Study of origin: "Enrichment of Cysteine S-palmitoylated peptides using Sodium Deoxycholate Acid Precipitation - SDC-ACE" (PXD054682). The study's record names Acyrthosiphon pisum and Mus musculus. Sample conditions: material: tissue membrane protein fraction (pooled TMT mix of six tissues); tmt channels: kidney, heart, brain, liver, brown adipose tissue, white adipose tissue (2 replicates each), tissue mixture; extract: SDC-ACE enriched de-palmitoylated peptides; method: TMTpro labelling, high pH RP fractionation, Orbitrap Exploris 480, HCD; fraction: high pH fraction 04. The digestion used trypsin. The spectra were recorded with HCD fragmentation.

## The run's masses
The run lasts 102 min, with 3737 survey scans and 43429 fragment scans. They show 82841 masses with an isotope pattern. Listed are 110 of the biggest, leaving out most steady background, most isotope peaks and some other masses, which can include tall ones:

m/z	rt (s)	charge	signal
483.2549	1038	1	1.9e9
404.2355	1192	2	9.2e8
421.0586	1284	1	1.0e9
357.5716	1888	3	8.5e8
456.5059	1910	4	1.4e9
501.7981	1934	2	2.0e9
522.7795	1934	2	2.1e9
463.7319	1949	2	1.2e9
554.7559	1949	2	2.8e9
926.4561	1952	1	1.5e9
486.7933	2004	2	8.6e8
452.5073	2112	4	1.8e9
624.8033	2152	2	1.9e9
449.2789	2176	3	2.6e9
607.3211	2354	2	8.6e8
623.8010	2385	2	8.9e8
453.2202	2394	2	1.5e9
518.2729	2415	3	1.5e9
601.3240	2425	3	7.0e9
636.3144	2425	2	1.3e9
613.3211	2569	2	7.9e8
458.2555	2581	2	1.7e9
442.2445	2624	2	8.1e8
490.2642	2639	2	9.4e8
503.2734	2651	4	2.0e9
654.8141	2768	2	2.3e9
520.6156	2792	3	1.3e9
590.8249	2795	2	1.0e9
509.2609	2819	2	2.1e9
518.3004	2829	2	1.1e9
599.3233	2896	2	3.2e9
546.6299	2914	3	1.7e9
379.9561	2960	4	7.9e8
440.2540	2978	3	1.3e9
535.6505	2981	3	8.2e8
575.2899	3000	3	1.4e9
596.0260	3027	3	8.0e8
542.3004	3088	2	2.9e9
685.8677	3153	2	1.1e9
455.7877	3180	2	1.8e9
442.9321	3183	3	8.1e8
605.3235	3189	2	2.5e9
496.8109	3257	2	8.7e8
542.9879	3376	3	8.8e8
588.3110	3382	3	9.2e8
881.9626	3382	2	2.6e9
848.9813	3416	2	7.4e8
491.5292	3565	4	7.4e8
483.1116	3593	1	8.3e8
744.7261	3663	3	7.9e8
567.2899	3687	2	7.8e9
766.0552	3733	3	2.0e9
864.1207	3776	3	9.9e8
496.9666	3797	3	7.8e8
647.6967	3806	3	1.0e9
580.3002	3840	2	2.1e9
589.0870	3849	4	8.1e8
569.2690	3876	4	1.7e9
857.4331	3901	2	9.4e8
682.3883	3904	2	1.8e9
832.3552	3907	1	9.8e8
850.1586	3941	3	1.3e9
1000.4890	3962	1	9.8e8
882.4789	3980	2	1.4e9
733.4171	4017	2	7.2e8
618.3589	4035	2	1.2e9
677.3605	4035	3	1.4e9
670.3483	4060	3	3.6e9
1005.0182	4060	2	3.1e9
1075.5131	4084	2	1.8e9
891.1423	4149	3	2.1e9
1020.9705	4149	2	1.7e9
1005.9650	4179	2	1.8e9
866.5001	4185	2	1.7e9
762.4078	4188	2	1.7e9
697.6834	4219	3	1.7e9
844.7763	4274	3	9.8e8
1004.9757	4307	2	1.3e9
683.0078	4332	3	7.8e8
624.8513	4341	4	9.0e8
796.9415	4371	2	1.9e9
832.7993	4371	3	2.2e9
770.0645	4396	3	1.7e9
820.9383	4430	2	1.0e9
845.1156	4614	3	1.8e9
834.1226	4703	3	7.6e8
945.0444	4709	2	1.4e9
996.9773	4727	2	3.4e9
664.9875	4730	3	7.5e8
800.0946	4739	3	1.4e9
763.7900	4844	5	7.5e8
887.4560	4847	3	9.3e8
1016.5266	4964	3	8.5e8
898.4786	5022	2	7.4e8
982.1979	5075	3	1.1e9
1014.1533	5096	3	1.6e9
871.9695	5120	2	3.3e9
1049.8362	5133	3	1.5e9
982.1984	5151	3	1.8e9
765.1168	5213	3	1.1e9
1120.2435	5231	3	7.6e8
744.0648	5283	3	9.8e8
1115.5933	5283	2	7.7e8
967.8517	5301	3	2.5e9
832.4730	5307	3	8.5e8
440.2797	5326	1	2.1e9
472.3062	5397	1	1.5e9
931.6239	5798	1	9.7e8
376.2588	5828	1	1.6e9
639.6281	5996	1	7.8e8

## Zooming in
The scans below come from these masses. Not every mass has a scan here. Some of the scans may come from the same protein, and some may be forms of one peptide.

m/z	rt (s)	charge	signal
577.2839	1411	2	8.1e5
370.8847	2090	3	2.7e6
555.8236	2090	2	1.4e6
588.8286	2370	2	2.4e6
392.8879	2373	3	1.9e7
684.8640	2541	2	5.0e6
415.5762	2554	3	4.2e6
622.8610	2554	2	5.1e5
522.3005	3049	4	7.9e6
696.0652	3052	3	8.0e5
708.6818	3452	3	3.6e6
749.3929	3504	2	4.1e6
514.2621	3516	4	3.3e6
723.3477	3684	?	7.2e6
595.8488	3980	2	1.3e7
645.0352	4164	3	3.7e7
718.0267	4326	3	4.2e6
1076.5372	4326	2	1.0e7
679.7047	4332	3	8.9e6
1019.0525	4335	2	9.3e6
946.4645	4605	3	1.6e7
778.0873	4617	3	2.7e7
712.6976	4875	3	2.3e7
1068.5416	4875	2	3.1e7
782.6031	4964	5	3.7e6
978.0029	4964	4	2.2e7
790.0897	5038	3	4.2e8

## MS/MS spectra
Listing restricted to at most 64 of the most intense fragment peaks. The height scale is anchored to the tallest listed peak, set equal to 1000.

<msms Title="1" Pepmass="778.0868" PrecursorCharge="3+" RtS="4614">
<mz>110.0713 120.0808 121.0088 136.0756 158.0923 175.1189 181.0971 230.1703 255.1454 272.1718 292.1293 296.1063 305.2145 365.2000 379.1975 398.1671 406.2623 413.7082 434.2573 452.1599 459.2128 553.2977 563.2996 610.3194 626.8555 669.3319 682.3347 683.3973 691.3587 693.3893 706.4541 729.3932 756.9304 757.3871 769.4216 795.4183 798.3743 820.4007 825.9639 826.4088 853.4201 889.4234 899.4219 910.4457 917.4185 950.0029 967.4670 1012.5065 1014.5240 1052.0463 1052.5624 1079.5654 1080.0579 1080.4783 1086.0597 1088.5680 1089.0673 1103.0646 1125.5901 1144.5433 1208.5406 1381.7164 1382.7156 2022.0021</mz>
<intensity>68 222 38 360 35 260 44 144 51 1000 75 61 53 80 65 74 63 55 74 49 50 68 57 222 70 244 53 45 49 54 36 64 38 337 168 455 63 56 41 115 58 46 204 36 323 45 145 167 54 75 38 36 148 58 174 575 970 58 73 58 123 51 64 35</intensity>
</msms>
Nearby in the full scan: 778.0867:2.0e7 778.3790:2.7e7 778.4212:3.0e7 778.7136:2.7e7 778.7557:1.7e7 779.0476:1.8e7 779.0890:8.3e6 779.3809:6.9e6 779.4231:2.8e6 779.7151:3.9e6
What it could be: {"(tmtpro)-EEQEK(tmtpro)LGDIC(cam)FSLR": "99%"}
From: Synaptotagmin-1 (Syt1, P46096) (or a close relative)
Fragment assignments: y1 +R 175.12; y5 682.33; y6 +I 795.42; y7 +D 910.45; y8 +G 967.47; y10^2+ +K(tmtpro)L 756.93; y13^2+ +EQE 950.00; b1 +(tmtpro)-E 434.26; b2 +E 563.30; b3 +Q 691.36; b4 +E 820.40; b5^2+ +K(tmtpro) 626.86; b6^2+ +L 683.40; b8^2+ +GD 769.42; b9^2+ +I 825.96; b13^2+ 1079.57; y1-NH3 158.09; b12-NH3^2+ 1014.52; a1 406.26; imm. F 120.08; tag ion 305.21
Probable co-eluting peptide: (tmtpro)-TM(ox)GFC(cam)YQILTEPNADPR/3 at m/z 778.38, with y2 272.17; b2 553.30; b3 610.32; y6 669.33; b4 757.39; y7 798.37; y8 899.42; b5 917.42; y9 1012.51; b6 1080.48; y10 1125.59; b7 1208.54

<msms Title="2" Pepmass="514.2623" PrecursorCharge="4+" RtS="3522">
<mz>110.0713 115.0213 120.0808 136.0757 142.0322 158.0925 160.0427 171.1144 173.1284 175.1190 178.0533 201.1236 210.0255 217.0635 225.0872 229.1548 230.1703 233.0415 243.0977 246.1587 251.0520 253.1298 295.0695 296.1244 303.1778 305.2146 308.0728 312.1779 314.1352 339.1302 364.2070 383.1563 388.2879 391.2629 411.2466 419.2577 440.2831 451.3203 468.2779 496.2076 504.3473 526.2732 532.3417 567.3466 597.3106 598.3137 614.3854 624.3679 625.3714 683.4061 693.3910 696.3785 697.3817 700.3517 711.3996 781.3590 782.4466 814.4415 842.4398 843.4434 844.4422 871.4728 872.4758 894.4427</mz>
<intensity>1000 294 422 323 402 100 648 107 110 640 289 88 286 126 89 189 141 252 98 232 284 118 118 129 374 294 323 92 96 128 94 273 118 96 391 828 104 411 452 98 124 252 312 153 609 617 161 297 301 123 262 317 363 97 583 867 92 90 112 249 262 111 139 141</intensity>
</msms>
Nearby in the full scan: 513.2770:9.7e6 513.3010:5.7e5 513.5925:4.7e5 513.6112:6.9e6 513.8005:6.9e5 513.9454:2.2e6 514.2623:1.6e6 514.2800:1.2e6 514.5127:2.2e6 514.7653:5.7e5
What it could be: {"(tmtpro)-NLPSFC(cam)HLPHEDQR": "90%"}
From: Nuclear receptor subfamily 0 group B member 2 (Nr0b2, Q62227)
Fragment assignments: y1 +R 175.12; y2 +Q 303.18; y6 781.36; y7 +L 894.44; b1 +(tmtpro)-N 419.26; b2 +L 532.34; y1-NH3 158.09; a1 391.26; a2 504.35; imm. H 110.07; imm. F 120.08; tag ion 305.21
Probable co-eluting peptide: (tmtpro)-YVGSMVADVHR/3 at m/z 513.28, with y2 312.18; y3 411.25; y4 526.27; b2 567.35; y5 597.31; b3 624.37; y6 696.38; b4 711.40; b5 842.44

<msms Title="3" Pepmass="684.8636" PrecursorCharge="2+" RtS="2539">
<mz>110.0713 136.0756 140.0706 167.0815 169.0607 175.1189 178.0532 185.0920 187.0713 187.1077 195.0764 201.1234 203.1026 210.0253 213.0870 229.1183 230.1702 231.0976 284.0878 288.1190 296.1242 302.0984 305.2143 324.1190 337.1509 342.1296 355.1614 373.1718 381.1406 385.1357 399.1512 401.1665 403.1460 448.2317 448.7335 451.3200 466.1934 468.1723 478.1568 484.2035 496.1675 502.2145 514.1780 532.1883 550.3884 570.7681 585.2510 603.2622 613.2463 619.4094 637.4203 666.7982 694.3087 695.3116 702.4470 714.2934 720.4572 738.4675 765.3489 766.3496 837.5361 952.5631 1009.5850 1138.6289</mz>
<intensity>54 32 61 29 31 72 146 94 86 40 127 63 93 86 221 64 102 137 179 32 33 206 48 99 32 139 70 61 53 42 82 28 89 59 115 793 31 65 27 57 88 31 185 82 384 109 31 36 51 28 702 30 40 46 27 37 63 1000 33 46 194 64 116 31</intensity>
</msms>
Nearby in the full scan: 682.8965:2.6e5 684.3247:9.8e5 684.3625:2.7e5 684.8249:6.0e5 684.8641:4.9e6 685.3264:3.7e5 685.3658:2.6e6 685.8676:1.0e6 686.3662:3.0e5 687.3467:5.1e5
What it could be: {"ETEGDVTSVK(tmtpro)": "99%"}
From: T-complex protein 1 subunit theta (Cct8, P42932)
Fragment assignments: y1 +K(tmtpro) 451.32; y2 +V 550.39; y3 +S 637.42; y4 +T 738.47; y5 +V 837.54; y6 +D 952.56; y7 +G 1009.59; y8 +E 1138.63; b2 +ET 231.10; b5 +EGD 532.19; y3-H2O 619.41; y4-H2O 720.46; b2-H2O 213.09; b3-H2O 342.13; b4-H2O 399.15; b5-H2O 514.18; b6-H2O 613.25; b7-H2O 714.29; a2 203.10; internal EG-H2O 169.06; internal EG 187.07; internal SV 187.11; internal VT 201.12; internal EGD-H2O 284.09; internal TEG 288.12; internal EGD 302.10; internal GDVT 373.17; internal EGDV 401.17; internal TEGD 403.15; tag ion 305.21

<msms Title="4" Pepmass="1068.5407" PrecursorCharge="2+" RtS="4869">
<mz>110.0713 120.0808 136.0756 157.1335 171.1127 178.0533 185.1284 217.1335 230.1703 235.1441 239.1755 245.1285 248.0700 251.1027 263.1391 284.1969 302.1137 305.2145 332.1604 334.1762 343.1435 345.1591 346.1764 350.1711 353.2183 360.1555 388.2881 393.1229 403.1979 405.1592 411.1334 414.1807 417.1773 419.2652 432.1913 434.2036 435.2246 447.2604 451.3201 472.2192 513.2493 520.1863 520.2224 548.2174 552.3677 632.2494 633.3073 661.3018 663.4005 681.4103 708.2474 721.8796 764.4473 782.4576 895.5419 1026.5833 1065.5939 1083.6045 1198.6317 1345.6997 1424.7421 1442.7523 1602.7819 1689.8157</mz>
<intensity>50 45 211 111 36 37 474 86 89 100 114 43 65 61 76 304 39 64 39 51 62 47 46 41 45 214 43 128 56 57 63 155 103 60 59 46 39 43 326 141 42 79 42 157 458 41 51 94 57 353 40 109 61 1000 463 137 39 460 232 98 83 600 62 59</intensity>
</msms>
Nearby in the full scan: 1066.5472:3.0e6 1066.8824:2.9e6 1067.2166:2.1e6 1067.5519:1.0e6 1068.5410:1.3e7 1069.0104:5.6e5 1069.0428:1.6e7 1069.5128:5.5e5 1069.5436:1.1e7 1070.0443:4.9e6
What it could be: {"IAVYSC(cam)PFDGMITETK(tmtpro)": "99%"}
From: T-complex protein 1 subunit theta (Cct8, P42932)
Fragment assignments: y1 +K(tmtpro) 451.32; y2 +T 552.37; y3 +E 681.41; y4 +T 782.46; y5 +I 895.54; y6 +M 1026.58; y7 +G 1083.60; y8 +D 1198.63; y9 +F 1345.70; y10 +P 1442.75; y10^2+ 721.88; y11 +C(cam) 1602.78; y12 +S 1689.82; b2 +IA 185.13; b3 +V 284.20; b4 +Y 447.26; y3-H2O 663.40; y4-H2O 764.45; y7-H2O 1065.59; y10-H2O 1424.74; a2 157.13; a4 419.27; internal AV 171.11; internal PF-CO 217.13; internal VY-CO 235.14; internal PF 245.13; internal SC(cam) 248.07; internal YS 251.10; internal VY 263.14; internal VYS-H2O 332.16; internal AVY 334.18; internal VYS 350.17; internal PFD 360.16; internal YSC(cam)-H2O 393.12; internal GMIT 403.20; internal C(cam)PF 405.16; internal YSC(cam) 411.13; internal PFDG 417.18; internal C(cam)PFD 520.19; internal PFDGM 548.22; internal PFDGMI 661.30; imm. F 120.08; imm. Y 136.08; tag ion 305.21

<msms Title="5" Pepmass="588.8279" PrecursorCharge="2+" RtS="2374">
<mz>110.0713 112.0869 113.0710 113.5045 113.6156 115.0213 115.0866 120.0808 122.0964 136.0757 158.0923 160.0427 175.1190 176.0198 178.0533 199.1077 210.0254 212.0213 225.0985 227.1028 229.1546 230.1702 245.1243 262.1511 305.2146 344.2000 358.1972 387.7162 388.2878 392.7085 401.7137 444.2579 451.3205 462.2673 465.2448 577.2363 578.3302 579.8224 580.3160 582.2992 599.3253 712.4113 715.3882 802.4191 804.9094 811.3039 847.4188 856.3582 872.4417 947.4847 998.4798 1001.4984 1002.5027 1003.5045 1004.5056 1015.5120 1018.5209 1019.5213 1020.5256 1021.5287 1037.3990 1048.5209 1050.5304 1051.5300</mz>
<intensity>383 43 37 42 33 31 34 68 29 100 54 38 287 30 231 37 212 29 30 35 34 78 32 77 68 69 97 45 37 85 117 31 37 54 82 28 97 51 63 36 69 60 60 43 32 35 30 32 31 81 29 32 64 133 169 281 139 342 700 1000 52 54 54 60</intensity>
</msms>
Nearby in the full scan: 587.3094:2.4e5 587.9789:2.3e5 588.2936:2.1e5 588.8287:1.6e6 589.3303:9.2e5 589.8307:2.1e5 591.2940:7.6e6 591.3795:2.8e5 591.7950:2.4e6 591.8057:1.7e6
What it could be: {"(tmtpro)-C(cam)LHSLSR": "99%"}
From: Armadillo repeat-containing protein 8 (Armc8, Q9DBR3)
Fragment assignments: y1 +R 175.12; y2 +S 262.15; y4 +SL 462.27; y5 +H 599.33; y6 +L 712.41; b1 +(tmtpro)-C(cam) 465.24; b2 +L 578.33; b3 +H 715.39; b4 +S 802.42; b4^2+ 401.71; y1-NH3 158.09; y2-NH3 245.12; y4-H2O 444.26; y5-NH3 582.30; b4-H2O^2+ 392.71; precursor-H2O^2+ 579.82; precursor-NH3^2+ 580.32; imm. H 110.07; imm. R-NH3 112.09; tag ion 305.21

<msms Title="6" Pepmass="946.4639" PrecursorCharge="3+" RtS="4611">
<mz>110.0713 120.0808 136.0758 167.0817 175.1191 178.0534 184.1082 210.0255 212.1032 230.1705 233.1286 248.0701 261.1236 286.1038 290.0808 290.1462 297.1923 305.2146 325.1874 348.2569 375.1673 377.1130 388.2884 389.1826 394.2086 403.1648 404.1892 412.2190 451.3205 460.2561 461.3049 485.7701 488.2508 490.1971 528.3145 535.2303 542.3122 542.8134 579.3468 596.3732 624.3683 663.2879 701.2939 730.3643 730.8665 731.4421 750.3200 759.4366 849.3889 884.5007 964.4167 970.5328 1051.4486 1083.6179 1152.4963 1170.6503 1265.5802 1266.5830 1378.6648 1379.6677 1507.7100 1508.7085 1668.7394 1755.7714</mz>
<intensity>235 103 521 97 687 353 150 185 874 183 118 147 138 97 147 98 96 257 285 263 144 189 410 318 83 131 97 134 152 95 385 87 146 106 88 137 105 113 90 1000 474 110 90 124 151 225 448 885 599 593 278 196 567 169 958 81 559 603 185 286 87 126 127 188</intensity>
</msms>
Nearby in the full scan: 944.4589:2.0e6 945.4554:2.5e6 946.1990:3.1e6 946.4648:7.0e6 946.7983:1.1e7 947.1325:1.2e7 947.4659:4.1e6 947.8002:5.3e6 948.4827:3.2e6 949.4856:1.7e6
What it could be: {"YK(tmtpro)YPNISC(cam)ELLTSDVSQMNDR": "99%"}
From: Serine/threonine-protein phosphatase 6 regulatory subunit 3 (Ppp6r3, Q922D4)
Fragment assignments: y1 +R 175.12; y2 +D 290.15; y3 +N 404.19; y4 +M 535.23; y5 +Q 663.29; y6 +S 750.32; y7 +V 849.39; y8 +D 964.42; y9 +S 1051.45; y10 +T 1152.50; y11 +L 1265.58; y12 +L 1378.66; y13 +E 1507.71; b2 +YK(tmtpro) 596.37; b3 +Y 759.44; b5 +PN 970.53; b5^2+ 485.77; b6 +I 1083.62; b6^2+ 542.31; b7 +S 1170.65; b9^2+ +C(cam)E 730.36; b2-NH3 579.35; a3 731.44; internal PN-CO 184.11; internal PN 212.10; internal YP-CO 233.13; internal SC(cam) 248.07; internal YP 261.12; internal C(cam)E 290.08; internal PNI 325.19; internal YPN 375.17; internal SC(cam)E 377.11; internal C(cam)EL 403.16; internal PNIS 412.22; internal YPNI 488.25; internal ISC(cam)E 490.20; internal PNISC(cam)E 701.29; imm. Y 136.08; tag ion 305.21; b6^2+ isotope 542.81; b9^2+ isotope 730.87; y11 isotope 1266.58; y12 isotope 1379.67; y13 isotope 1508.71

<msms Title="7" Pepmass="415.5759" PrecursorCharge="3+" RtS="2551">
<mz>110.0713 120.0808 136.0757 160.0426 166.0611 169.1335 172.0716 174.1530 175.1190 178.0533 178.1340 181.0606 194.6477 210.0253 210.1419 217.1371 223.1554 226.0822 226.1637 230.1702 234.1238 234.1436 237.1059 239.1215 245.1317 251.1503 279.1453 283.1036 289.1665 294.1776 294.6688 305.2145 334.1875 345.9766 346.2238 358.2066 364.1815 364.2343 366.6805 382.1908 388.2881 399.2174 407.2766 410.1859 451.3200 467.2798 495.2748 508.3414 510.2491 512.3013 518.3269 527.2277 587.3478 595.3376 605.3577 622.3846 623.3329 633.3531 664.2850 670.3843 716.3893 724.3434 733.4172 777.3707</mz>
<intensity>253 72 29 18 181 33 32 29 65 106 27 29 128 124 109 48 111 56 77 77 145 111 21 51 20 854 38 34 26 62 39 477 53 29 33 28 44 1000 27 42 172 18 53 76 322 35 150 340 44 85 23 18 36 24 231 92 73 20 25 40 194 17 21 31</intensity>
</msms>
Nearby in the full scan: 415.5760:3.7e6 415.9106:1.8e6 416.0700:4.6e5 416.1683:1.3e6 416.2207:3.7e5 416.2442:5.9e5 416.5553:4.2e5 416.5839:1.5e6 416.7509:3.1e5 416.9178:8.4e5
What it could be: {"IHLMQNGK(tmtpro)": "99%"}
From: Synaptotagmin-1 (Syt1, P46096) (or a close relative)
Fragment assignments: y1 +K(tmtpro) 451.32; y1^2+ 226.16; y2 +G 508.34; y3 +N 622.38; b2 +IH 251.15; b3 +L 364.23; b4 +M 495.27; b5 +Q 623.33; y3-NH3 605.36; y4-NH3 733.42; b3-H2O 346.22; b7-NH3 777.37; a2 223.16; a4 467.28; a5 595.34; internal NG 172.07; internal LM-CO 217.14; internal LM 245.13; internal HLM 382.19; internal HLMQ 510.25; imm. H 110.07; tag ion 305.21

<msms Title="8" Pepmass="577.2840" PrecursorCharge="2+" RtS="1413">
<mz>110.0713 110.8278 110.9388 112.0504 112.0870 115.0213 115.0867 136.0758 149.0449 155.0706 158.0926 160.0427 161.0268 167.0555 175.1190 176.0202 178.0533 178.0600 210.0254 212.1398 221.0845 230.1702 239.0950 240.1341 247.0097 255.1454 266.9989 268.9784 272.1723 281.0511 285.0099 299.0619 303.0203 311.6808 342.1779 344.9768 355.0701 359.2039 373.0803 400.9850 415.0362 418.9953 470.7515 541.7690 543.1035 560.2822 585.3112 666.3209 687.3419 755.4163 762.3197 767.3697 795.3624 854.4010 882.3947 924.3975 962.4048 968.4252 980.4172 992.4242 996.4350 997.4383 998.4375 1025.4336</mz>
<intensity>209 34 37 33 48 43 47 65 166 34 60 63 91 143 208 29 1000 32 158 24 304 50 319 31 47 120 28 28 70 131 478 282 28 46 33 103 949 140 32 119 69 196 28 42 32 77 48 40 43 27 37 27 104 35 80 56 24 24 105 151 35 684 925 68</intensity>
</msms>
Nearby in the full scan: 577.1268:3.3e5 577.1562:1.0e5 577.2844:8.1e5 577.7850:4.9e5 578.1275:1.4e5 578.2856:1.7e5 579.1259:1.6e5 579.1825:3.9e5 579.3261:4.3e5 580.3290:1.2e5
What it could be: {"(tmtpro)-SC(cam)GGESPR": "90%"}
From: CRK SH3-binding GNRP (Rapgef1, Q3UHC1)
Fragment assignments: y1 +R 175.12; y2 +P 272.17; y3 +S 359.20; y7 762.32; b4 666.32; b5 +E 795.36; b6 +S 882.39; y1-NH3 158.09; y2-NH3 255.15; y3-NH3 342.18; a5 767.37; a6 854.40; imm. R-NH3 112.09

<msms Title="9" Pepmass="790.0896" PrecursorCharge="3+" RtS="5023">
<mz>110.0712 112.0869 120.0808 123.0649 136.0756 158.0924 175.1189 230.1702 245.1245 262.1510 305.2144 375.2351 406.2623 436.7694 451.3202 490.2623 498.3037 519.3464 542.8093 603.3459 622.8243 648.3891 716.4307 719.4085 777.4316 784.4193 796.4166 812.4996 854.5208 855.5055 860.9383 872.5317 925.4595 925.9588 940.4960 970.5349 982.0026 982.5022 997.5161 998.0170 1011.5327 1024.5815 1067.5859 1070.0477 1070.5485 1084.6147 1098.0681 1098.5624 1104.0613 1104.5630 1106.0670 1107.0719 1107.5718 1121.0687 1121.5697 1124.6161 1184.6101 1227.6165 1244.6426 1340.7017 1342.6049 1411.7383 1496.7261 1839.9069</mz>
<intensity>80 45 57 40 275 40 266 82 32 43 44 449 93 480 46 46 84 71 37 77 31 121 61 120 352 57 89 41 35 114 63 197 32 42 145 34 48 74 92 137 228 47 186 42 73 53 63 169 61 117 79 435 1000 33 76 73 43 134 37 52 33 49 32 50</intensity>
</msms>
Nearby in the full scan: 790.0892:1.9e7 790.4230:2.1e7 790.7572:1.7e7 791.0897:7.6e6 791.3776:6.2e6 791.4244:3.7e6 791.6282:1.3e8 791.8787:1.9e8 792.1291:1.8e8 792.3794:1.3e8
What it could be: {"(tmtpro)-TIEEYAIC(cam)PDLRIDLSR": "99%"}
From: Phosphoglucomutase-like protein 5 (Pgm5, Q8BZF8)
Fragment assignments: y1 +R 175.12; y2 +S 262.15; y3 +L 375.24; y4 +D 490.26; y5 +I 603.35; y7 +LR 872.53; y7^2+ 436.77; y9 +PD 1084.61; y9^2+ 542.81; y10 +C(cam) 1244.64; y10^2+ 622.82; y13^2+ +YAI 796.42; y14^2+ +E 860.94; y15^2+ +E 925.46; y16^2+ +I 982.00; b1 +(tmtpro)-T 406.26; b2 +I 519.35; b3 +E 648.39; b4 +E 777.43; b5 +Y 940.50; b6 +A 1011.53; b7 +I 1124.62; b10 +C(cam)PD 1496.73; b14^2+ 997.52; y1-NH3 158.09; y2-NH3 245.12; y2-NH3^2+ 123.06; y7-H2O 854.52; y7-NH3 855.51; y8-NH3 970.53; y9-NH3 1067.59; y10-NH3 1227.62; y11-NH3 1340.70; y12-NH3 1411.74; precursor-NH3^3+ 784.42; internal DLRI 498.30; imm. R-NH3 112.09; imm. Y 136.08; tag ion 305.21; y15^2+ isotope 925.96; y16^2+ isotope 982.50; b14^2+ isotope 998.02

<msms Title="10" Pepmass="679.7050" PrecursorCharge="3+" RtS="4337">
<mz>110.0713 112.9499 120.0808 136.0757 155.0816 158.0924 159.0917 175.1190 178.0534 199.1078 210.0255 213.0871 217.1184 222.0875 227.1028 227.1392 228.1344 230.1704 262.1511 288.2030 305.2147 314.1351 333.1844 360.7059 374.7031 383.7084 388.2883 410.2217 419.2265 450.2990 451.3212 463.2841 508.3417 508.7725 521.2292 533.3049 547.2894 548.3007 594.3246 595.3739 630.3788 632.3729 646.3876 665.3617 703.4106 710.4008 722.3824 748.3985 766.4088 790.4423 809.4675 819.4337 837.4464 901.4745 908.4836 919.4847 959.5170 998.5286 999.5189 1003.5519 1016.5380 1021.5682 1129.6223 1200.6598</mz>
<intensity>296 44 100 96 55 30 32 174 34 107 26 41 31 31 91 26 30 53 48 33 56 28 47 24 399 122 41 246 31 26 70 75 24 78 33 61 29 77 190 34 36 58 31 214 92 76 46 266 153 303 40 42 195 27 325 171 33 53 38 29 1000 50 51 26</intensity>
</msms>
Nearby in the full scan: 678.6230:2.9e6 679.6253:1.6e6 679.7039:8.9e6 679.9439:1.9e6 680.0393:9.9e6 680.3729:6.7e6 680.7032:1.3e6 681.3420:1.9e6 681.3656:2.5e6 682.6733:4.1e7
What it could be: {"(tmtpro)-GTMATAALPESGSSLALR": "99%"}
From: Transmembrane protein 242 (Tmem242, Q8VCR3)
Fragment assignments: y1 +R 175.12; y2 +L 288.20; y6 646.39; y7 +G 703.41; y8 +S 790.44; y9 +E 919.48; y10 +P 1016.54; y10^2+ 508.77; y11 +L 1129.62; y12 +A 1200.66; b2 +(tmtpro)-GT 463.28; b3 +M 594.32; b4 +A 665.36; b5 +T 766.41; b6 +A 837.45; b7 +A 908.48; b8 +L 1021.57; y1-NH3 158.09; y9-H2O 901.47; y10-H2O 998.53; y10-NH3 999.52; b5-H2O 748.40; b6-H2O 819.43; b8-H2O 1003.55; internal PE-CO 199.11; internal PE 227.10; internal PES 314.14; tag ion 305.21

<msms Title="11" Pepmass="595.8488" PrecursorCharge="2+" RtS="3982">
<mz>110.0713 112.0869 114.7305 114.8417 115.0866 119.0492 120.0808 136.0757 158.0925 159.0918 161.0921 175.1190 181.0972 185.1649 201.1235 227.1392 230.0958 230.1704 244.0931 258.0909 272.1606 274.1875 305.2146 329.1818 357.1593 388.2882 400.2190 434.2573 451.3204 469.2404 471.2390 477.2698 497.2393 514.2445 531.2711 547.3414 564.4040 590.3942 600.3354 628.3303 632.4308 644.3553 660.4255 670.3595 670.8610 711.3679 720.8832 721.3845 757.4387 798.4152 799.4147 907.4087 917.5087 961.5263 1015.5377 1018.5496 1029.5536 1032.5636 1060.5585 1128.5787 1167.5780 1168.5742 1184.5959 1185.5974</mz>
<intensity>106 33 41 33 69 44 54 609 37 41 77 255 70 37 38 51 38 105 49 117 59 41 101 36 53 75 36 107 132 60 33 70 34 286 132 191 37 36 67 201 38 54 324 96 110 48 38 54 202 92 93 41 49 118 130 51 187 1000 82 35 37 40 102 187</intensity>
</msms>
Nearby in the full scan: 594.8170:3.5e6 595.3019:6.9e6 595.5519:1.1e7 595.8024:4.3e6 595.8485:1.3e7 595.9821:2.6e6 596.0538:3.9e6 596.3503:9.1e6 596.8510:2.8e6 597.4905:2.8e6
What it could be: {"(tmtpro)-ELLPC(cam)VR": "90%"}
From: Ferroptosis suppressor protein 1 (Aifm2, Q8BUE4)
Fragment assignments: y1 +R 175.12; y2 +V 274.19; y4 +PC(cam) 531.27; y5 +L 644.36; y6 +L 757.44; b1 +(tmtpro)-E 434.26; b2 +L 547.34; b3 +L 660.43; b5 +PC(cam) 917.51; y1-NH3 158.09; y4-NH3 514.24; a3 632.43; internal PC(cam)V 357.16; imm. R-NH3 112.09; tag ion 305.21

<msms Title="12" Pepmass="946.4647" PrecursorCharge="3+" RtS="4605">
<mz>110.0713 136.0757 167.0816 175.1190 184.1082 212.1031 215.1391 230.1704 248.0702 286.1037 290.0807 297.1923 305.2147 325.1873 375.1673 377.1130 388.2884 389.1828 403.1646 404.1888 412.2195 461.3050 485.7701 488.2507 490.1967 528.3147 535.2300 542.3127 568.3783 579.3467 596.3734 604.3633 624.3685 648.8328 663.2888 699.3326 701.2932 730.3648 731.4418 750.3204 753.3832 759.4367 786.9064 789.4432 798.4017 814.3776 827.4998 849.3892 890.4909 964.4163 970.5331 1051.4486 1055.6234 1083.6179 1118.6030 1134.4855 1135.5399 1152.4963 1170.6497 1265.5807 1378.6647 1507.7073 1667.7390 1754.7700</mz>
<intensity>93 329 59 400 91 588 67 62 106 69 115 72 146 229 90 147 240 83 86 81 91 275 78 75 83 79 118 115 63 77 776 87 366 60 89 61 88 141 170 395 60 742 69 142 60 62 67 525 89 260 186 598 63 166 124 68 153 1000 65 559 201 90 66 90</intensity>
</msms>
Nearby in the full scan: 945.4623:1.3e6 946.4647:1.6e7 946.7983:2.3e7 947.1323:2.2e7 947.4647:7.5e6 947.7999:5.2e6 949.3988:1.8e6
Same precursor as scan 6 and at about the same time. Recurring here: that scan's y6, y7, y8, y9, y10, y11, y12 and y13.
What it could be: {"YK(tmtpro)YPNISC(cam)ELLTSDVSQMNDR": "99%"}
From: Serine/threonine-protein phosphatase 6 regulatory subunit 3 (Ppp6r3, Q922D4)
Fragment assignments: y1 +R 175.12; y3 +ND 404.19; y4 +M 535.23; y5 +Q 663.29; y6 +S 750.32; y7 +V 849.39; y8 +D 964.42; y9 +S 1051.45; y10 +T 1152.50; y11 +L 1265.58; y12 +L 1378.66; y13 +E 1507.71; y14 +C(cam) 1667.74; y15 +S 1754.77; b2 +YK(tmtpro) 596.37; b3 +Y 759.44; b5 +PN 970.53; b5^2+ 485.77; b6 +I 1083.62; b6^2+ 542.31; b7 +S 1170.65; b9^2+ +C(cam)E 730.36; b10^2+ +L 786.91; y10-H2O 1134.49; b2-NH3 579.35; a2 568.38; a3 731.44; a6 1055.62; internal PN-CO 184.11; internal PN 212.10; internal LT 215.14; internal SC(cam) 248.07; internal C(cam)E 290.08; internal PNI 325.19; internal YPN 375.17; internal SC(cam)E 377.11; internal C(cam)EL 403.16; internal PNIS 412.22; internal YPNI 488.25; internal ISC(cam)E 490.20; internal PNISC(cam)E 701.29; imm. Y 136.08; tag ion 305.21

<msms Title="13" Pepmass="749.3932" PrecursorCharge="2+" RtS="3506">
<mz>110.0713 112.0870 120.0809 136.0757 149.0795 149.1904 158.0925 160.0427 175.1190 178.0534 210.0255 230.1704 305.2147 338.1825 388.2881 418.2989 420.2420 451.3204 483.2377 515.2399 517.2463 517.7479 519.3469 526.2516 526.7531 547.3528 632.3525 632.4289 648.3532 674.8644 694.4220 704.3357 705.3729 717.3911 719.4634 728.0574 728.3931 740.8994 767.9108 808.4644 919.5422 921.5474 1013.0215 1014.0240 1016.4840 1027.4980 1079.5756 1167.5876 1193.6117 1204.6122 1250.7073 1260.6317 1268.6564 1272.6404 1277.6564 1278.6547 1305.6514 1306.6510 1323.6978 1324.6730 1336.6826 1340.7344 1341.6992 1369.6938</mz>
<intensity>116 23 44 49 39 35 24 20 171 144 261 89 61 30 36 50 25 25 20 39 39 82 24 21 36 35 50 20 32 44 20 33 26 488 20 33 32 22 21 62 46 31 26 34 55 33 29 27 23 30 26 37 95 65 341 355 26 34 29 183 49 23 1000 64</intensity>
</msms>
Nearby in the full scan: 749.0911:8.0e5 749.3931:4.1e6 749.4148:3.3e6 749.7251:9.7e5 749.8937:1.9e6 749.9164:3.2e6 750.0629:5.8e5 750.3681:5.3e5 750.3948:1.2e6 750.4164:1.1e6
What it could be: {"(tmtpro)-LTISAEC(cam)PM(ox)R": "90%"}
From: Gamma-aminobutyric acid receptor subunit alpha-4 (Gabra4, Q9D6F4)
Fragment assignments: y1 +R 175.12; b1 +(tmtpro)-L 418.30; b2 +T 519.35; b3 +I 632.43; b4 +S 719.46; b6 +AE 919.54; b7 +C(cam) 1079.58; y1-NH3 158.09; y4-CH4SO 515.24; y9-CH4SO 1016.48; b9-H2O 1305.65; precursor-CH4SO^2+ 717.39; imm. R-NH3 112.09; tag ion 305.21; b9-H2O isotope 1306.65

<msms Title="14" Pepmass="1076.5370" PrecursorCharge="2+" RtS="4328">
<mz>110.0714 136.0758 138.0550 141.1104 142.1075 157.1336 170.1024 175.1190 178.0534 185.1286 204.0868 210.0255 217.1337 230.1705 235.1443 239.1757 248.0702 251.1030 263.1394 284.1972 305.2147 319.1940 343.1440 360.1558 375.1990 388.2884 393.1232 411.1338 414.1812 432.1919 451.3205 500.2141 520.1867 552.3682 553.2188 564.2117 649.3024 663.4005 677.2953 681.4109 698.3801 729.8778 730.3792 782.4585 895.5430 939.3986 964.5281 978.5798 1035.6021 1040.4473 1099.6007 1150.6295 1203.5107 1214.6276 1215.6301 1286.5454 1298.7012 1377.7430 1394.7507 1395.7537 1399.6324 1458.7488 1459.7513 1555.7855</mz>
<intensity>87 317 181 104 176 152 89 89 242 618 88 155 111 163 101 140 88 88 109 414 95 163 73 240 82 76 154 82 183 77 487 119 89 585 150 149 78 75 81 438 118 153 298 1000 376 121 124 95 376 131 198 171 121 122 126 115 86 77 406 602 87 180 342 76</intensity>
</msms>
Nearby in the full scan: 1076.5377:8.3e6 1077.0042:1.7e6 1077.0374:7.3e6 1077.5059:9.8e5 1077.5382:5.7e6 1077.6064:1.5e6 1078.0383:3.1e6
Relative to scan 4, the neutral mass is about 15.99 Da heavier. Shared peaks include that scan's b2, b3, y1, y2, y3, y4 and y5. Shifted by that mass, divided by the ion's charge: scan 4's y7 to 1099.60, y8 to 1214.63, y10 to 1458.75, y10^2+ to 729.88.
What it could be: {"IAVYSC(cam)PFDGM(ox)ITETK(tmtpro)": "99%"}
From: T-complex protein 1 subunit theta (Cct8, P42932)
Fragment assignments: y1 +K(tmtpro) 451.32; y2 +T 552.37; y3 +E 681.41; y4 +T 782.46; y5 +I 895.54; y7 +GM(ox) 1099.60; y8 +D 1214.63; y10 +PF 1458.75; y10^2+ 729.88; b2 +IA 185.13; b3 +V 284.20; y3-H2O 663.40; y6-CH4SO 978.58; y7-CH4SO 1035.60; y8-CH4SO 1150.63; y10-CH4SO 1394.75; a2 157.13; internal VY-CO 235.14; internal SC(cam) 248.07; internal YS 251.10; internal VY 263.14; internal PFD 360.16; internal YSC(cam)-H2O 393.12; internal YSC(cam) 411.13; internal C(cam)PFD 520.19; internal PFDGM(ox) 564.21; internal PFDGM(ox)I 677.30; imm. Y 136.08; tag ion 305.21; y8 isotope 1215.63; y10-CH4SO isotope 1395.75

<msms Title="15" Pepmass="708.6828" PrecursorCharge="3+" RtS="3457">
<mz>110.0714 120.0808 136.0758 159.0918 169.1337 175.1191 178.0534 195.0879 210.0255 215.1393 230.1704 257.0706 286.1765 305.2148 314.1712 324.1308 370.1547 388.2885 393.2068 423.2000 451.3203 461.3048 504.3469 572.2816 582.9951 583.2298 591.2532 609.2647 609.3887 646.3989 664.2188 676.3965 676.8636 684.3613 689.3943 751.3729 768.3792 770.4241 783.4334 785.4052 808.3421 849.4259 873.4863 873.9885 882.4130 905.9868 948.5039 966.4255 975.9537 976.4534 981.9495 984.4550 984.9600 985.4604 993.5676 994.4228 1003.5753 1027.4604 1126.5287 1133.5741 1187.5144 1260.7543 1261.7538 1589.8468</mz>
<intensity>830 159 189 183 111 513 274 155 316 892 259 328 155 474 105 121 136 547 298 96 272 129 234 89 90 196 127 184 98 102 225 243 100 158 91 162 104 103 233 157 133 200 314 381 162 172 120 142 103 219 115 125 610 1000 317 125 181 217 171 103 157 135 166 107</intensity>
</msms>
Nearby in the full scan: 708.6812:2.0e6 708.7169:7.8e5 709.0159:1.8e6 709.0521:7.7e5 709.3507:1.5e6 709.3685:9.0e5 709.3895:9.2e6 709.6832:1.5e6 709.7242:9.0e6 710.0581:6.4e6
What it could be: {"(tmtpro)-QGC(cam)TMVVGSDGRYFSR": "90%"}
From: Phosphoglucomutase-like protein 5 (Pgm5, Q8BZF8)
Fragment assignments: y1 +R 175.12; y4 +YFS 572.28; y6 +GR 785.41; y6^2+ 393.21; b4 751.37; b5 +M 882.41; y6-NH3 768.38; y9-NH3 1027.46; y10-NH3 1126.53; imm. F 120.08; imm. Y 136.08; tag ion 305.21

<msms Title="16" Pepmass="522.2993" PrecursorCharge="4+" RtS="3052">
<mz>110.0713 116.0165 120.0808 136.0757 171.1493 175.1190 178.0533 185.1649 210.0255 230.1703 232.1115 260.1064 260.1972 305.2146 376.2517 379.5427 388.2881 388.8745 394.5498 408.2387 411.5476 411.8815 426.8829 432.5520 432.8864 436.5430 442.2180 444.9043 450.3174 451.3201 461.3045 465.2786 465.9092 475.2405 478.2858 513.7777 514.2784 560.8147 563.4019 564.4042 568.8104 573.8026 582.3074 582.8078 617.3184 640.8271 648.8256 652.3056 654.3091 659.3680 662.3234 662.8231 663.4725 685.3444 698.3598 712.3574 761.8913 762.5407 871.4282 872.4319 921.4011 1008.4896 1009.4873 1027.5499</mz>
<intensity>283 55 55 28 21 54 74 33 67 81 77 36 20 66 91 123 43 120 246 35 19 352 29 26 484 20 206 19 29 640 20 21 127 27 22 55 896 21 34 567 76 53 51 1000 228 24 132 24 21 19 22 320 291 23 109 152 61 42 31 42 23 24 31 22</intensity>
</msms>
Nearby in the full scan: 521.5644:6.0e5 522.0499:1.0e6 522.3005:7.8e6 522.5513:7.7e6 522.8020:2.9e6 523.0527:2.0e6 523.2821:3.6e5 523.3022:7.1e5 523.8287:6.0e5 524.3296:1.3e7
What it could be: {"(tmtpro)-APGERPDHC(cam)VVIK(tmtpro)": "99%"}
From: Inositol-3-phosphate synthase 1 (Isyna1, Q9JHU9)
Fragment assignments: y1 +K(tmtpro) 451.32; y2 +I 564.40; y3 +V 663.47; y4 +V 762.54; b1 +(tmtpro)-A 376.25; b4 +PGE 659.37; b5^2+ +R 408.24; b7 +PD 1027.55; b7^2+ 514.28; b8^2+ +H 582.81; b8^3+ 388.87; b9^2+ +C(cam) 662.82; b9^3+ 442.22; b10^2+ +V 712.36; b10^3+ 475.24; b11^2+ +V 761.89; b8-H2O^2+ 573.80; b9-NH3^2+ 654.31; internal C(cam)V-CO 232.11; internal C(cam)V 260.11; internal PGERPD 652.31; imm. H 110.07; tag ion 305.21

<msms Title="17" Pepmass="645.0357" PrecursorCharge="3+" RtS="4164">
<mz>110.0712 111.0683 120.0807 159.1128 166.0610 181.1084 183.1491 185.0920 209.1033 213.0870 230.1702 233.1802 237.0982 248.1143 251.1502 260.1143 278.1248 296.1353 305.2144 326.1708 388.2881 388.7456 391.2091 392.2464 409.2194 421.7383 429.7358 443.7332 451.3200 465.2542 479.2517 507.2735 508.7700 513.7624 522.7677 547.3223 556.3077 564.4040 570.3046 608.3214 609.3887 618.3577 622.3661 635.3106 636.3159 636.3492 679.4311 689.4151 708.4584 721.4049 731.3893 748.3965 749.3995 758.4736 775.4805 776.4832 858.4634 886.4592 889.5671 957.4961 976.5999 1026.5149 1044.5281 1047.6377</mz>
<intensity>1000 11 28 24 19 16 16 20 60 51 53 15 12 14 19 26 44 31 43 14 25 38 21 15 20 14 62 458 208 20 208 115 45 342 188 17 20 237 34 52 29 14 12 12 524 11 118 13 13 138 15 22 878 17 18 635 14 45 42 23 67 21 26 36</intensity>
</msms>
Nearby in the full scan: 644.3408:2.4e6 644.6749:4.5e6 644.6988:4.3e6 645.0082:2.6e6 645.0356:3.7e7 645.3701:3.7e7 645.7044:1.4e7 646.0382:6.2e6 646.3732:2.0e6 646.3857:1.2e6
What it could be: {"(tmtpro)-SDEIHASLPDLK(tmtpro)": "99%"}
From: MICOS complex subunit Mic27 (Apool, Q78IK4)
Fragment assignments: y1 +K(tmtpro) 451.32; y2 +L 564.40; y3 +D 679.43; y4 +P 776.48; y4^2+ 388.75; y5 +L 889.57; y6 +S 976.60; y7 +A 1047.64; b1 +(tmtpro)-S 392.25; b2 +D 507.27; b3 +E 636.32; b4 +I 749.40; b5 +H 886.46; b5^2+ 443.73; b6 +A 957.50; b6^2+ 479.25; b7 +S 1044.53; b7^2+ 522.77; y4-H2O 758.47; b4-H2O 731.39; b7-H2O 1026.51; b7-H2O^2+ 513.76; b8-H2O^2+ 570.30; a3 608.32; a4 721.40; a5 858.46; internal HA-CO 181.11; internal PD-CO 185.09; internal HA 209.10; internal PD 213.09; internal IH 251.15; internal HAS-H2O 278.12; internal HAS 296.14; internal LPD 326.17; internal IHAS 409.22; imm. H 110.07; tag ion 305.21

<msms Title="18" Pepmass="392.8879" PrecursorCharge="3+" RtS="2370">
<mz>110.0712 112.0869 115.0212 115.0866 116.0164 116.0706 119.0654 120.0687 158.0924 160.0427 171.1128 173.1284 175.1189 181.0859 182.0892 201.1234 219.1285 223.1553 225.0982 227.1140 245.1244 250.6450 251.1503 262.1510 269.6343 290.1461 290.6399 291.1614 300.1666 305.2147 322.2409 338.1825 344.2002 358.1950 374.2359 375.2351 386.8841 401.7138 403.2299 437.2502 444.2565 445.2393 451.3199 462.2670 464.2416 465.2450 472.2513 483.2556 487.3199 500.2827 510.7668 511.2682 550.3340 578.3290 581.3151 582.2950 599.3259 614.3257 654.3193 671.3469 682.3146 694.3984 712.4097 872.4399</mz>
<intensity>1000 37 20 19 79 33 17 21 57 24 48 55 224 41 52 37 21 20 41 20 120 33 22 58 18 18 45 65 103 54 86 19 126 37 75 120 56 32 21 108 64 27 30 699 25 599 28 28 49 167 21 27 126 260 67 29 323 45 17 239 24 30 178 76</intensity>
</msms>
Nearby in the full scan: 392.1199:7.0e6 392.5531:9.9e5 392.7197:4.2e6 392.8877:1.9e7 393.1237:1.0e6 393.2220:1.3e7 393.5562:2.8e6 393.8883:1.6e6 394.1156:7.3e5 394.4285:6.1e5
The same neutral mass as scan 5, in a different charge state and at about the same time. Recurring here: scan 5's b1, b2, b4^2+, y1, y2, y4, y5 and y6.
What it could be: {"(tmtpro)-C(cam)LHSLSR": "99%"}
From: Armadillo repeat-containing protein 8 (Armc8, Q9DBR3)
Fragment assignments: y1 +R 175.12; y2 +S 262.15; y3 +L 375.24; y4 +S 462.27; y5 +H 599.33; y5^2+ 300.17; y6 +L 712.41; b1 +(tmtpro)-C(cam) 465.25; b2 +L 578.33; b3^2+ +H 358.20; b4^2+ +S 401.71; y1-NH3 158.09; y2-NH3 245.12; y4-H2O 444.26; y4-NH3 445.24; y5-H2O 581.32; y5-NH3 582.30; y5-H2O^2+ 291.16; y6-H2O 694.40; a1 437.25; a2 550.33; precursor-H2O^3+ 386.88; internal SL-CO 173.13; internal SL 201.12; internal LH-CO 223.16; internal HS 225.10; internal LH 251.15; internal LHS 338.18; imm. H 110.07; imm. R-NH3 112.09; tag ion 305.21

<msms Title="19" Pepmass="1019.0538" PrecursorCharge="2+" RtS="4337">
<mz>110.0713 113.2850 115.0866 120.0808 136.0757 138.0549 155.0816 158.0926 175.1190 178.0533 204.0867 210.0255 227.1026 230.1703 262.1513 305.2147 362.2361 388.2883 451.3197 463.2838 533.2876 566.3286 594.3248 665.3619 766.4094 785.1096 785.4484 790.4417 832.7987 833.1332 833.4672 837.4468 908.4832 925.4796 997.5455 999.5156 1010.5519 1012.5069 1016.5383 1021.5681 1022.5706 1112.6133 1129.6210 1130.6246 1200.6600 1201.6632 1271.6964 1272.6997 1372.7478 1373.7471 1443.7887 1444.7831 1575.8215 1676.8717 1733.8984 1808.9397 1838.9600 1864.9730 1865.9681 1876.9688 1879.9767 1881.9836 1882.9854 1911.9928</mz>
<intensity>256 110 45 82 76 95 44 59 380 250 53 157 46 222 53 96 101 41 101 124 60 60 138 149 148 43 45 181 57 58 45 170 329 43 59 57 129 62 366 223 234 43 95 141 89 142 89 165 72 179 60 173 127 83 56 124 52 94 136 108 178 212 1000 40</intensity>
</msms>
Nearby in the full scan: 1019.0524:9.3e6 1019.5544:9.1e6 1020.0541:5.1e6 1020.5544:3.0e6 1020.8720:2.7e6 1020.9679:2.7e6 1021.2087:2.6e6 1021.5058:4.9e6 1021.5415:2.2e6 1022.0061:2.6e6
The same neutral mass as scan 10, in a different charge state and at about the same time. Shared peaks include that scan's b6, b7, b8, y1, y8, y10, y11 and y12.
What it could be: {"(tmtpro)-GTMATAALPESGSSLALR": "99%"}
From: Transmembrane protein 242 (Tmem242, Q8VCR3)
Fragment assignments: y1 +R 175.12; y8 790.44; y10 +PE 1016.54; y11 +L 1129.62; y12 +A 1200.66; y13 +A 1271.70; y14 +T 1372.75; y15 +A 1443.79; b1 +(tmtpro)-G 362.24; b2 +T 463.28; b3 +M 594.32; b4 +A 665.36; b5 +T 766.41; b6 +A 837.45; b7 +A 908.48; b8 +L 1021.57; y1-NH3 158.09; y10-NH3 999.52; a3 566.33; tag ion 305.21; b8 isotope 1022.57

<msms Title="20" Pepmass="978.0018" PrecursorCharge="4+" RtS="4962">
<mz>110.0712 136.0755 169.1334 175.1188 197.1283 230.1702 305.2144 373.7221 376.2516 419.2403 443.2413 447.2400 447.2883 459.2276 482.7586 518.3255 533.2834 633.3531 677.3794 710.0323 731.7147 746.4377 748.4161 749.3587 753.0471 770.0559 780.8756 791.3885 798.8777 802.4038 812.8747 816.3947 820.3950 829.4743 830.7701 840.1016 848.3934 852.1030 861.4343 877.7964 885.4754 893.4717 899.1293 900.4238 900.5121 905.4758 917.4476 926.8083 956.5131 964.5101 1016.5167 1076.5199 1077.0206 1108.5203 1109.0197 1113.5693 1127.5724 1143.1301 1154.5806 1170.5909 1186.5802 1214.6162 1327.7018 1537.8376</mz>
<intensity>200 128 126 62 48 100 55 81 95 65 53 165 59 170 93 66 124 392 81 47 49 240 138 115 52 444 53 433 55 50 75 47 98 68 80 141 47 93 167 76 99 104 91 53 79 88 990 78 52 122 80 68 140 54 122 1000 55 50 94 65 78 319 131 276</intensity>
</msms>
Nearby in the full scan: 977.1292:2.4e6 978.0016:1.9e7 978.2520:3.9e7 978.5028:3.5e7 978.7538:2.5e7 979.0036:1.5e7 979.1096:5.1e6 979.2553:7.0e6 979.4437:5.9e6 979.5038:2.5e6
What it could be: {"(tmtpro)-AAADLM(ox)AYC(cam)EAHAK(tmtpro)EDPLLTPVPASENPFR": "99%"}
From: Guanine nucleotide-binding protein G(I)/G(S)/G(O) subunit gamma-2 (Gng2, P63213)
Fragment assignments: y1 +R 175.12; y3 +PF 419.24; y4 +N 533.28; y6 +SE 749.36; y7 +A 820.40; y8 +P 917.45; y8^2+ 459.23; y9 +V 1016.52; y10 +P 1113.57; y11 +T 1214.62; y12 +L 1327.70; y14 +PL 1537.84; y18^2+ 1143.13; b1 +(tmtpro)-A 376.25; b2 +A 447.29; b3 +A 518.33; b4 +D 633.35; b5 +L 746.44; b6 +M(ox) 893.47; b7 +A 964.51; b8 +Y 1127.57; b12^2+ 812.87; b13^2+ +A 848.39; b14^3+ +K(tmtpro) 710.03; b15^3+ +E 753.05; b16^2+ +D 1186.58; b16^3+ 791.39; b18^3+ +PL 861.43; b19^3+ +L 899.13; y8-NH3 900.42; b6-CH4SO 829.47; b7-CH4SO 900.51; internal PV-CO 169.13; internal PV 197.13; internal K(tmtpro)ED 677.38; internal AK(tmtpro)ED 748.42; imm. H 110.07; imm. Y 136.08; tag ion 305.21

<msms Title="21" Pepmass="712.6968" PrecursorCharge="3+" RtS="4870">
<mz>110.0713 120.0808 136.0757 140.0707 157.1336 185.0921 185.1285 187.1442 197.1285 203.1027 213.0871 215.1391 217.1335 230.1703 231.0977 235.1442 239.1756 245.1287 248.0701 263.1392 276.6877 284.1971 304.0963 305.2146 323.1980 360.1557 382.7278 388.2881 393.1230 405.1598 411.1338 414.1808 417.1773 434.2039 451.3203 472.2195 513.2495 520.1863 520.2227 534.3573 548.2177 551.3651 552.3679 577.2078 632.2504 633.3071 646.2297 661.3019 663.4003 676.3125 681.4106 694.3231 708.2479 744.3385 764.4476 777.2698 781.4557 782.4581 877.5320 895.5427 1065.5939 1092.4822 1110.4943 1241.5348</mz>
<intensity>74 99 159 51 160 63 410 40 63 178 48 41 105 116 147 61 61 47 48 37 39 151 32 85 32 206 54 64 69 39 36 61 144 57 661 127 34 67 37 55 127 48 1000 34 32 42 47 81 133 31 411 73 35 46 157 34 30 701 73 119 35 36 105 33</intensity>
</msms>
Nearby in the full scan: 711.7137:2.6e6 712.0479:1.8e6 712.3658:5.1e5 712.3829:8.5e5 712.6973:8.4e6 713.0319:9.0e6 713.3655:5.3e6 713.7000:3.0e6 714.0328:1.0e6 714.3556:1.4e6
Same neutral mass as scan 4, at another charge and at about the same time. Shared peaks include scan 4's b2, b3, y1, y2, y3, y4 and y5.
What it could be: {"IAVYSC(cam)PFDGMITETK(tmtpro)": "99%"}
From: T-complex protein 1 subunit theta (Cct8, P42932)
Fragment assignments: y1 +K(tmtpro) 451.32; y2 +T 552.37; y2^2+ 276.69; y3 +E 681.41; y4 +T 782.46; y5 +I 895.54; b2 +IA 185.13; b3 +V 284.20; b6 +YSC(cam) 694.32; b10 1110.49; b11 +M 1241.53; y2-H2O 534.36; y3-H2O 663.40; y4-H2O 764.45; y4-H2O^2+ 382.73; y5-H2O 877.53; y7-H2O 1065.59; b6-H2O 676.31; b10-H2O 1092.48; a2 157.13; internal IT-CO 187.14; internal IT-H2O 197.13; internal TE-CO 203.10; internal TE-H2O 213.09; internal IT 215.14; internal PF-CO 217.13; internal TE 231.10; internal VY-CO 235.14; internal PF 245.13; internal SC(cam) 248.07; internal VY 263.14; internal DGM 304.10; internal PFD 360.16; internal YSC(cam)-H2O 393.12; internal C(cam)PF 405.16; internal YSC(cam) 411.13; internal PFDG 417.18; internal C(cam)PFD 520.19; internal PFDGM 548.22; internal PFDGMI 661.30; imm. F 120.08; imm. Y 136.08; tag ion 305.21

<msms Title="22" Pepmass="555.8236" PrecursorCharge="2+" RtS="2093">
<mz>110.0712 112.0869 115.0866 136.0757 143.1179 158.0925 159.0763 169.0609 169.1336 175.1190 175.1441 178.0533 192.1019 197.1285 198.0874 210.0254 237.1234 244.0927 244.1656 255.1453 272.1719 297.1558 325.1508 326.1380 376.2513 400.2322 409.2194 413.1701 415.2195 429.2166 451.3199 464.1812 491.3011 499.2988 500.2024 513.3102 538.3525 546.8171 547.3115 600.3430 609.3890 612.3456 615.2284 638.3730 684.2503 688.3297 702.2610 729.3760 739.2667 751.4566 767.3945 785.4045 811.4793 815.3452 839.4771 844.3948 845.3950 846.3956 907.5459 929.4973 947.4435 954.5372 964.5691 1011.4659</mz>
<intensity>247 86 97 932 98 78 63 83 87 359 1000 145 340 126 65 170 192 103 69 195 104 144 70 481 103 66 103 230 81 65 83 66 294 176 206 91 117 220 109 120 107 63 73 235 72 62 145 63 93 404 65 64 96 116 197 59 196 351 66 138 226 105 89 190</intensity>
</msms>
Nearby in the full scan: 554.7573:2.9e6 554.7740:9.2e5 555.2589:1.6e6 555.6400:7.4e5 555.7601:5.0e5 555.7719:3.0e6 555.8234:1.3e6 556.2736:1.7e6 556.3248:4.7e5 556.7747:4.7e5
What it could be: {"EGGVLRVQPR": "99%"}
From: Inositol-3-phosphate synthase 1 (Isyna1, Q9JHU9)
Fragment assignments: y1 +R 175.12; y2 +P 272.17; y3 +Q 400.23; y4 +V 499.30; y9^2+ 491.30; b3 +EGG 244.09; b6 +VLR 612.35; b8 +VQ 839.48; y1-NH3 158.09; y2-NH3 255.15; y5-NH3 638.37; y6-NH3 751.46; y8-NH3 907.55; y9-NH3 964.57; b2-H2O 169.06; b4-H2O 325.15; a2 159.08; a8 811.48; precursor-H2O^2+ 546.82; precursor-NH3^2+ 547.31; imm. R-NH3 112.09

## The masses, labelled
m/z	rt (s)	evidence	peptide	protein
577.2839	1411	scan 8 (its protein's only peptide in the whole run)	(tmtpro)-SC(cam)GGESPR	Rapgef1 (rests on one peptide)
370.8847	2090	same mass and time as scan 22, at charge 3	EGGVLRVQPR	Isyna1
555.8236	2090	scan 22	EGGVLRVQPR	Isyna1
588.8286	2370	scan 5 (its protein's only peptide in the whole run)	(tmtpro)-C(cam)LHSLSR	Armc8 (rests on one peptide)
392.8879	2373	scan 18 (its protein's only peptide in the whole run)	(tmtpro)-C(cam)LHSLSR	Armc8 (rests on one peptide)
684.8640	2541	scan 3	ETEGDVTSVK(tmtpro)	Cct8
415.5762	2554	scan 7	IHLMQNGK(tmtpro)	Syt1 (or a close relative)
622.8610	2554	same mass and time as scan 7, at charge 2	IHLMQNGK(tmtpro)	Syt1 (or a close relative)
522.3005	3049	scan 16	(tmtpro)-APGERPDHC(cam)VVIK(tmtpro)	Isyna1
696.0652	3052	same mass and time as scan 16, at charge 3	(tmtpro)-APGERPDHC(cam)VVIK(tmtpro)	Isyna1
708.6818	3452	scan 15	(tmtpro)-QGC(cam)TMVVGSDGRYFSR	Pgm5
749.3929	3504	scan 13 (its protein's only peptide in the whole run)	(tmtpro)-LTISAEC(cam)PM(ox)R	Gabra4 (rests on one peptide)
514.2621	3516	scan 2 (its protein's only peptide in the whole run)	(tmtpro)-NLPSFC(cam)HLPHEDQR	Nr0b2 (rests on one peptide)
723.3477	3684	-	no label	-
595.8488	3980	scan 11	(tmtpro)-ELLPC(cam)VR	Aifm2
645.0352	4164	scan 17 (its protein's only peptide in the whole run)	(tmtpro)-SDEIHASLPDLK(tmtpro)	Apool (rests on one peptide)
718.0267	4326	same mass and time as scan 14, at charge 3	IAVYSC(cam)PFDGM(ox)ITETK(tmtpro)	Cct8
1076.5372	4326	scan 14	IAVYSC(cam)PFDGM(ox)ITETK(tmtpro)	Cct8
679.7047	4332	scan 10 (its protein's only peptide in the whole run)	(tmtpro)-GTMATAALPESGSSLALR	Tmem242 (rests on one peptide)
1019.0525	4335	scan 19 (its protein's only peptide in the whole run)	(tmtpro)-GTMATAALPESGSSLALR	Tmem242 (rests on one peptide)
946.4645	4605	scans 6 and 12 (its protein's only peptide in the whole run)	YK(tmtpro)YPNISC(cam)ELLTSDVSQMNDR	Ppp6r3 (rests on one peptide)
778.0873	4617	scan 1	(tmtpro)-EEQEK(tmtpro)LGDIC(cam)FSLR	Syt1 (or a close relative)
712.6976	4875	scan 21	IAVYSC(cam)PFDGMITETK(tmtpro)	Cct8
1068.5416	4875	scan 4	IAVYSC(cam)PFDGMITETK(tmtpro)	Cct8
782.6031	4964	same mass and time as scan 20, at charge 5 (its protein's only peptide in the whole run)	(tmtpro)-AAADLM(ox)AYC(cam)EAHAK(tmtpro)EDPLLTPVPASENPFR	Gng2 (rests on one peptide)
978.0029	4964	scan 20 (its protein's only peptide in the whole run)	(tmtpro)-AAADLM(ox)AYC(cam)EAHAK(tmtpro)EDPLLTPVPASENPFR	Gng2 (rests on one peptide)
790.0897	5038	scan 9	(tmtpro)-TIEEYAIC(cam)PDLRIDLSR	Pgm5

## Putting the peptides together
- Scans 1 and 7: 2 peptides of Synaptotagmin-1 (Syt1, P46096). These scans cover residues 268-281 and 314-321 of its 421 residues. Each could also come from a close relative.
- Scans 3, 4, 14 and 21: 2 peptides of T-complex protein 1 subunit theta (Cct8, P42932). These scans cover residues 226-235 and 239-254 of its 548 residues.
- Scans 9 and 15: 2 peptides of Phosphoglucomutase-like protein 5 (Pgm5, Q8BZF8). These scans cover residues 58-73 and 158-174 of its 567 residues.
- Scans 16 and 22: 2 peptides of Inositol-3-phosphate synthase 1 (Isyna1, Q9JHU9). These scans cover residues 35-44 and 372-384 of its 557 residues.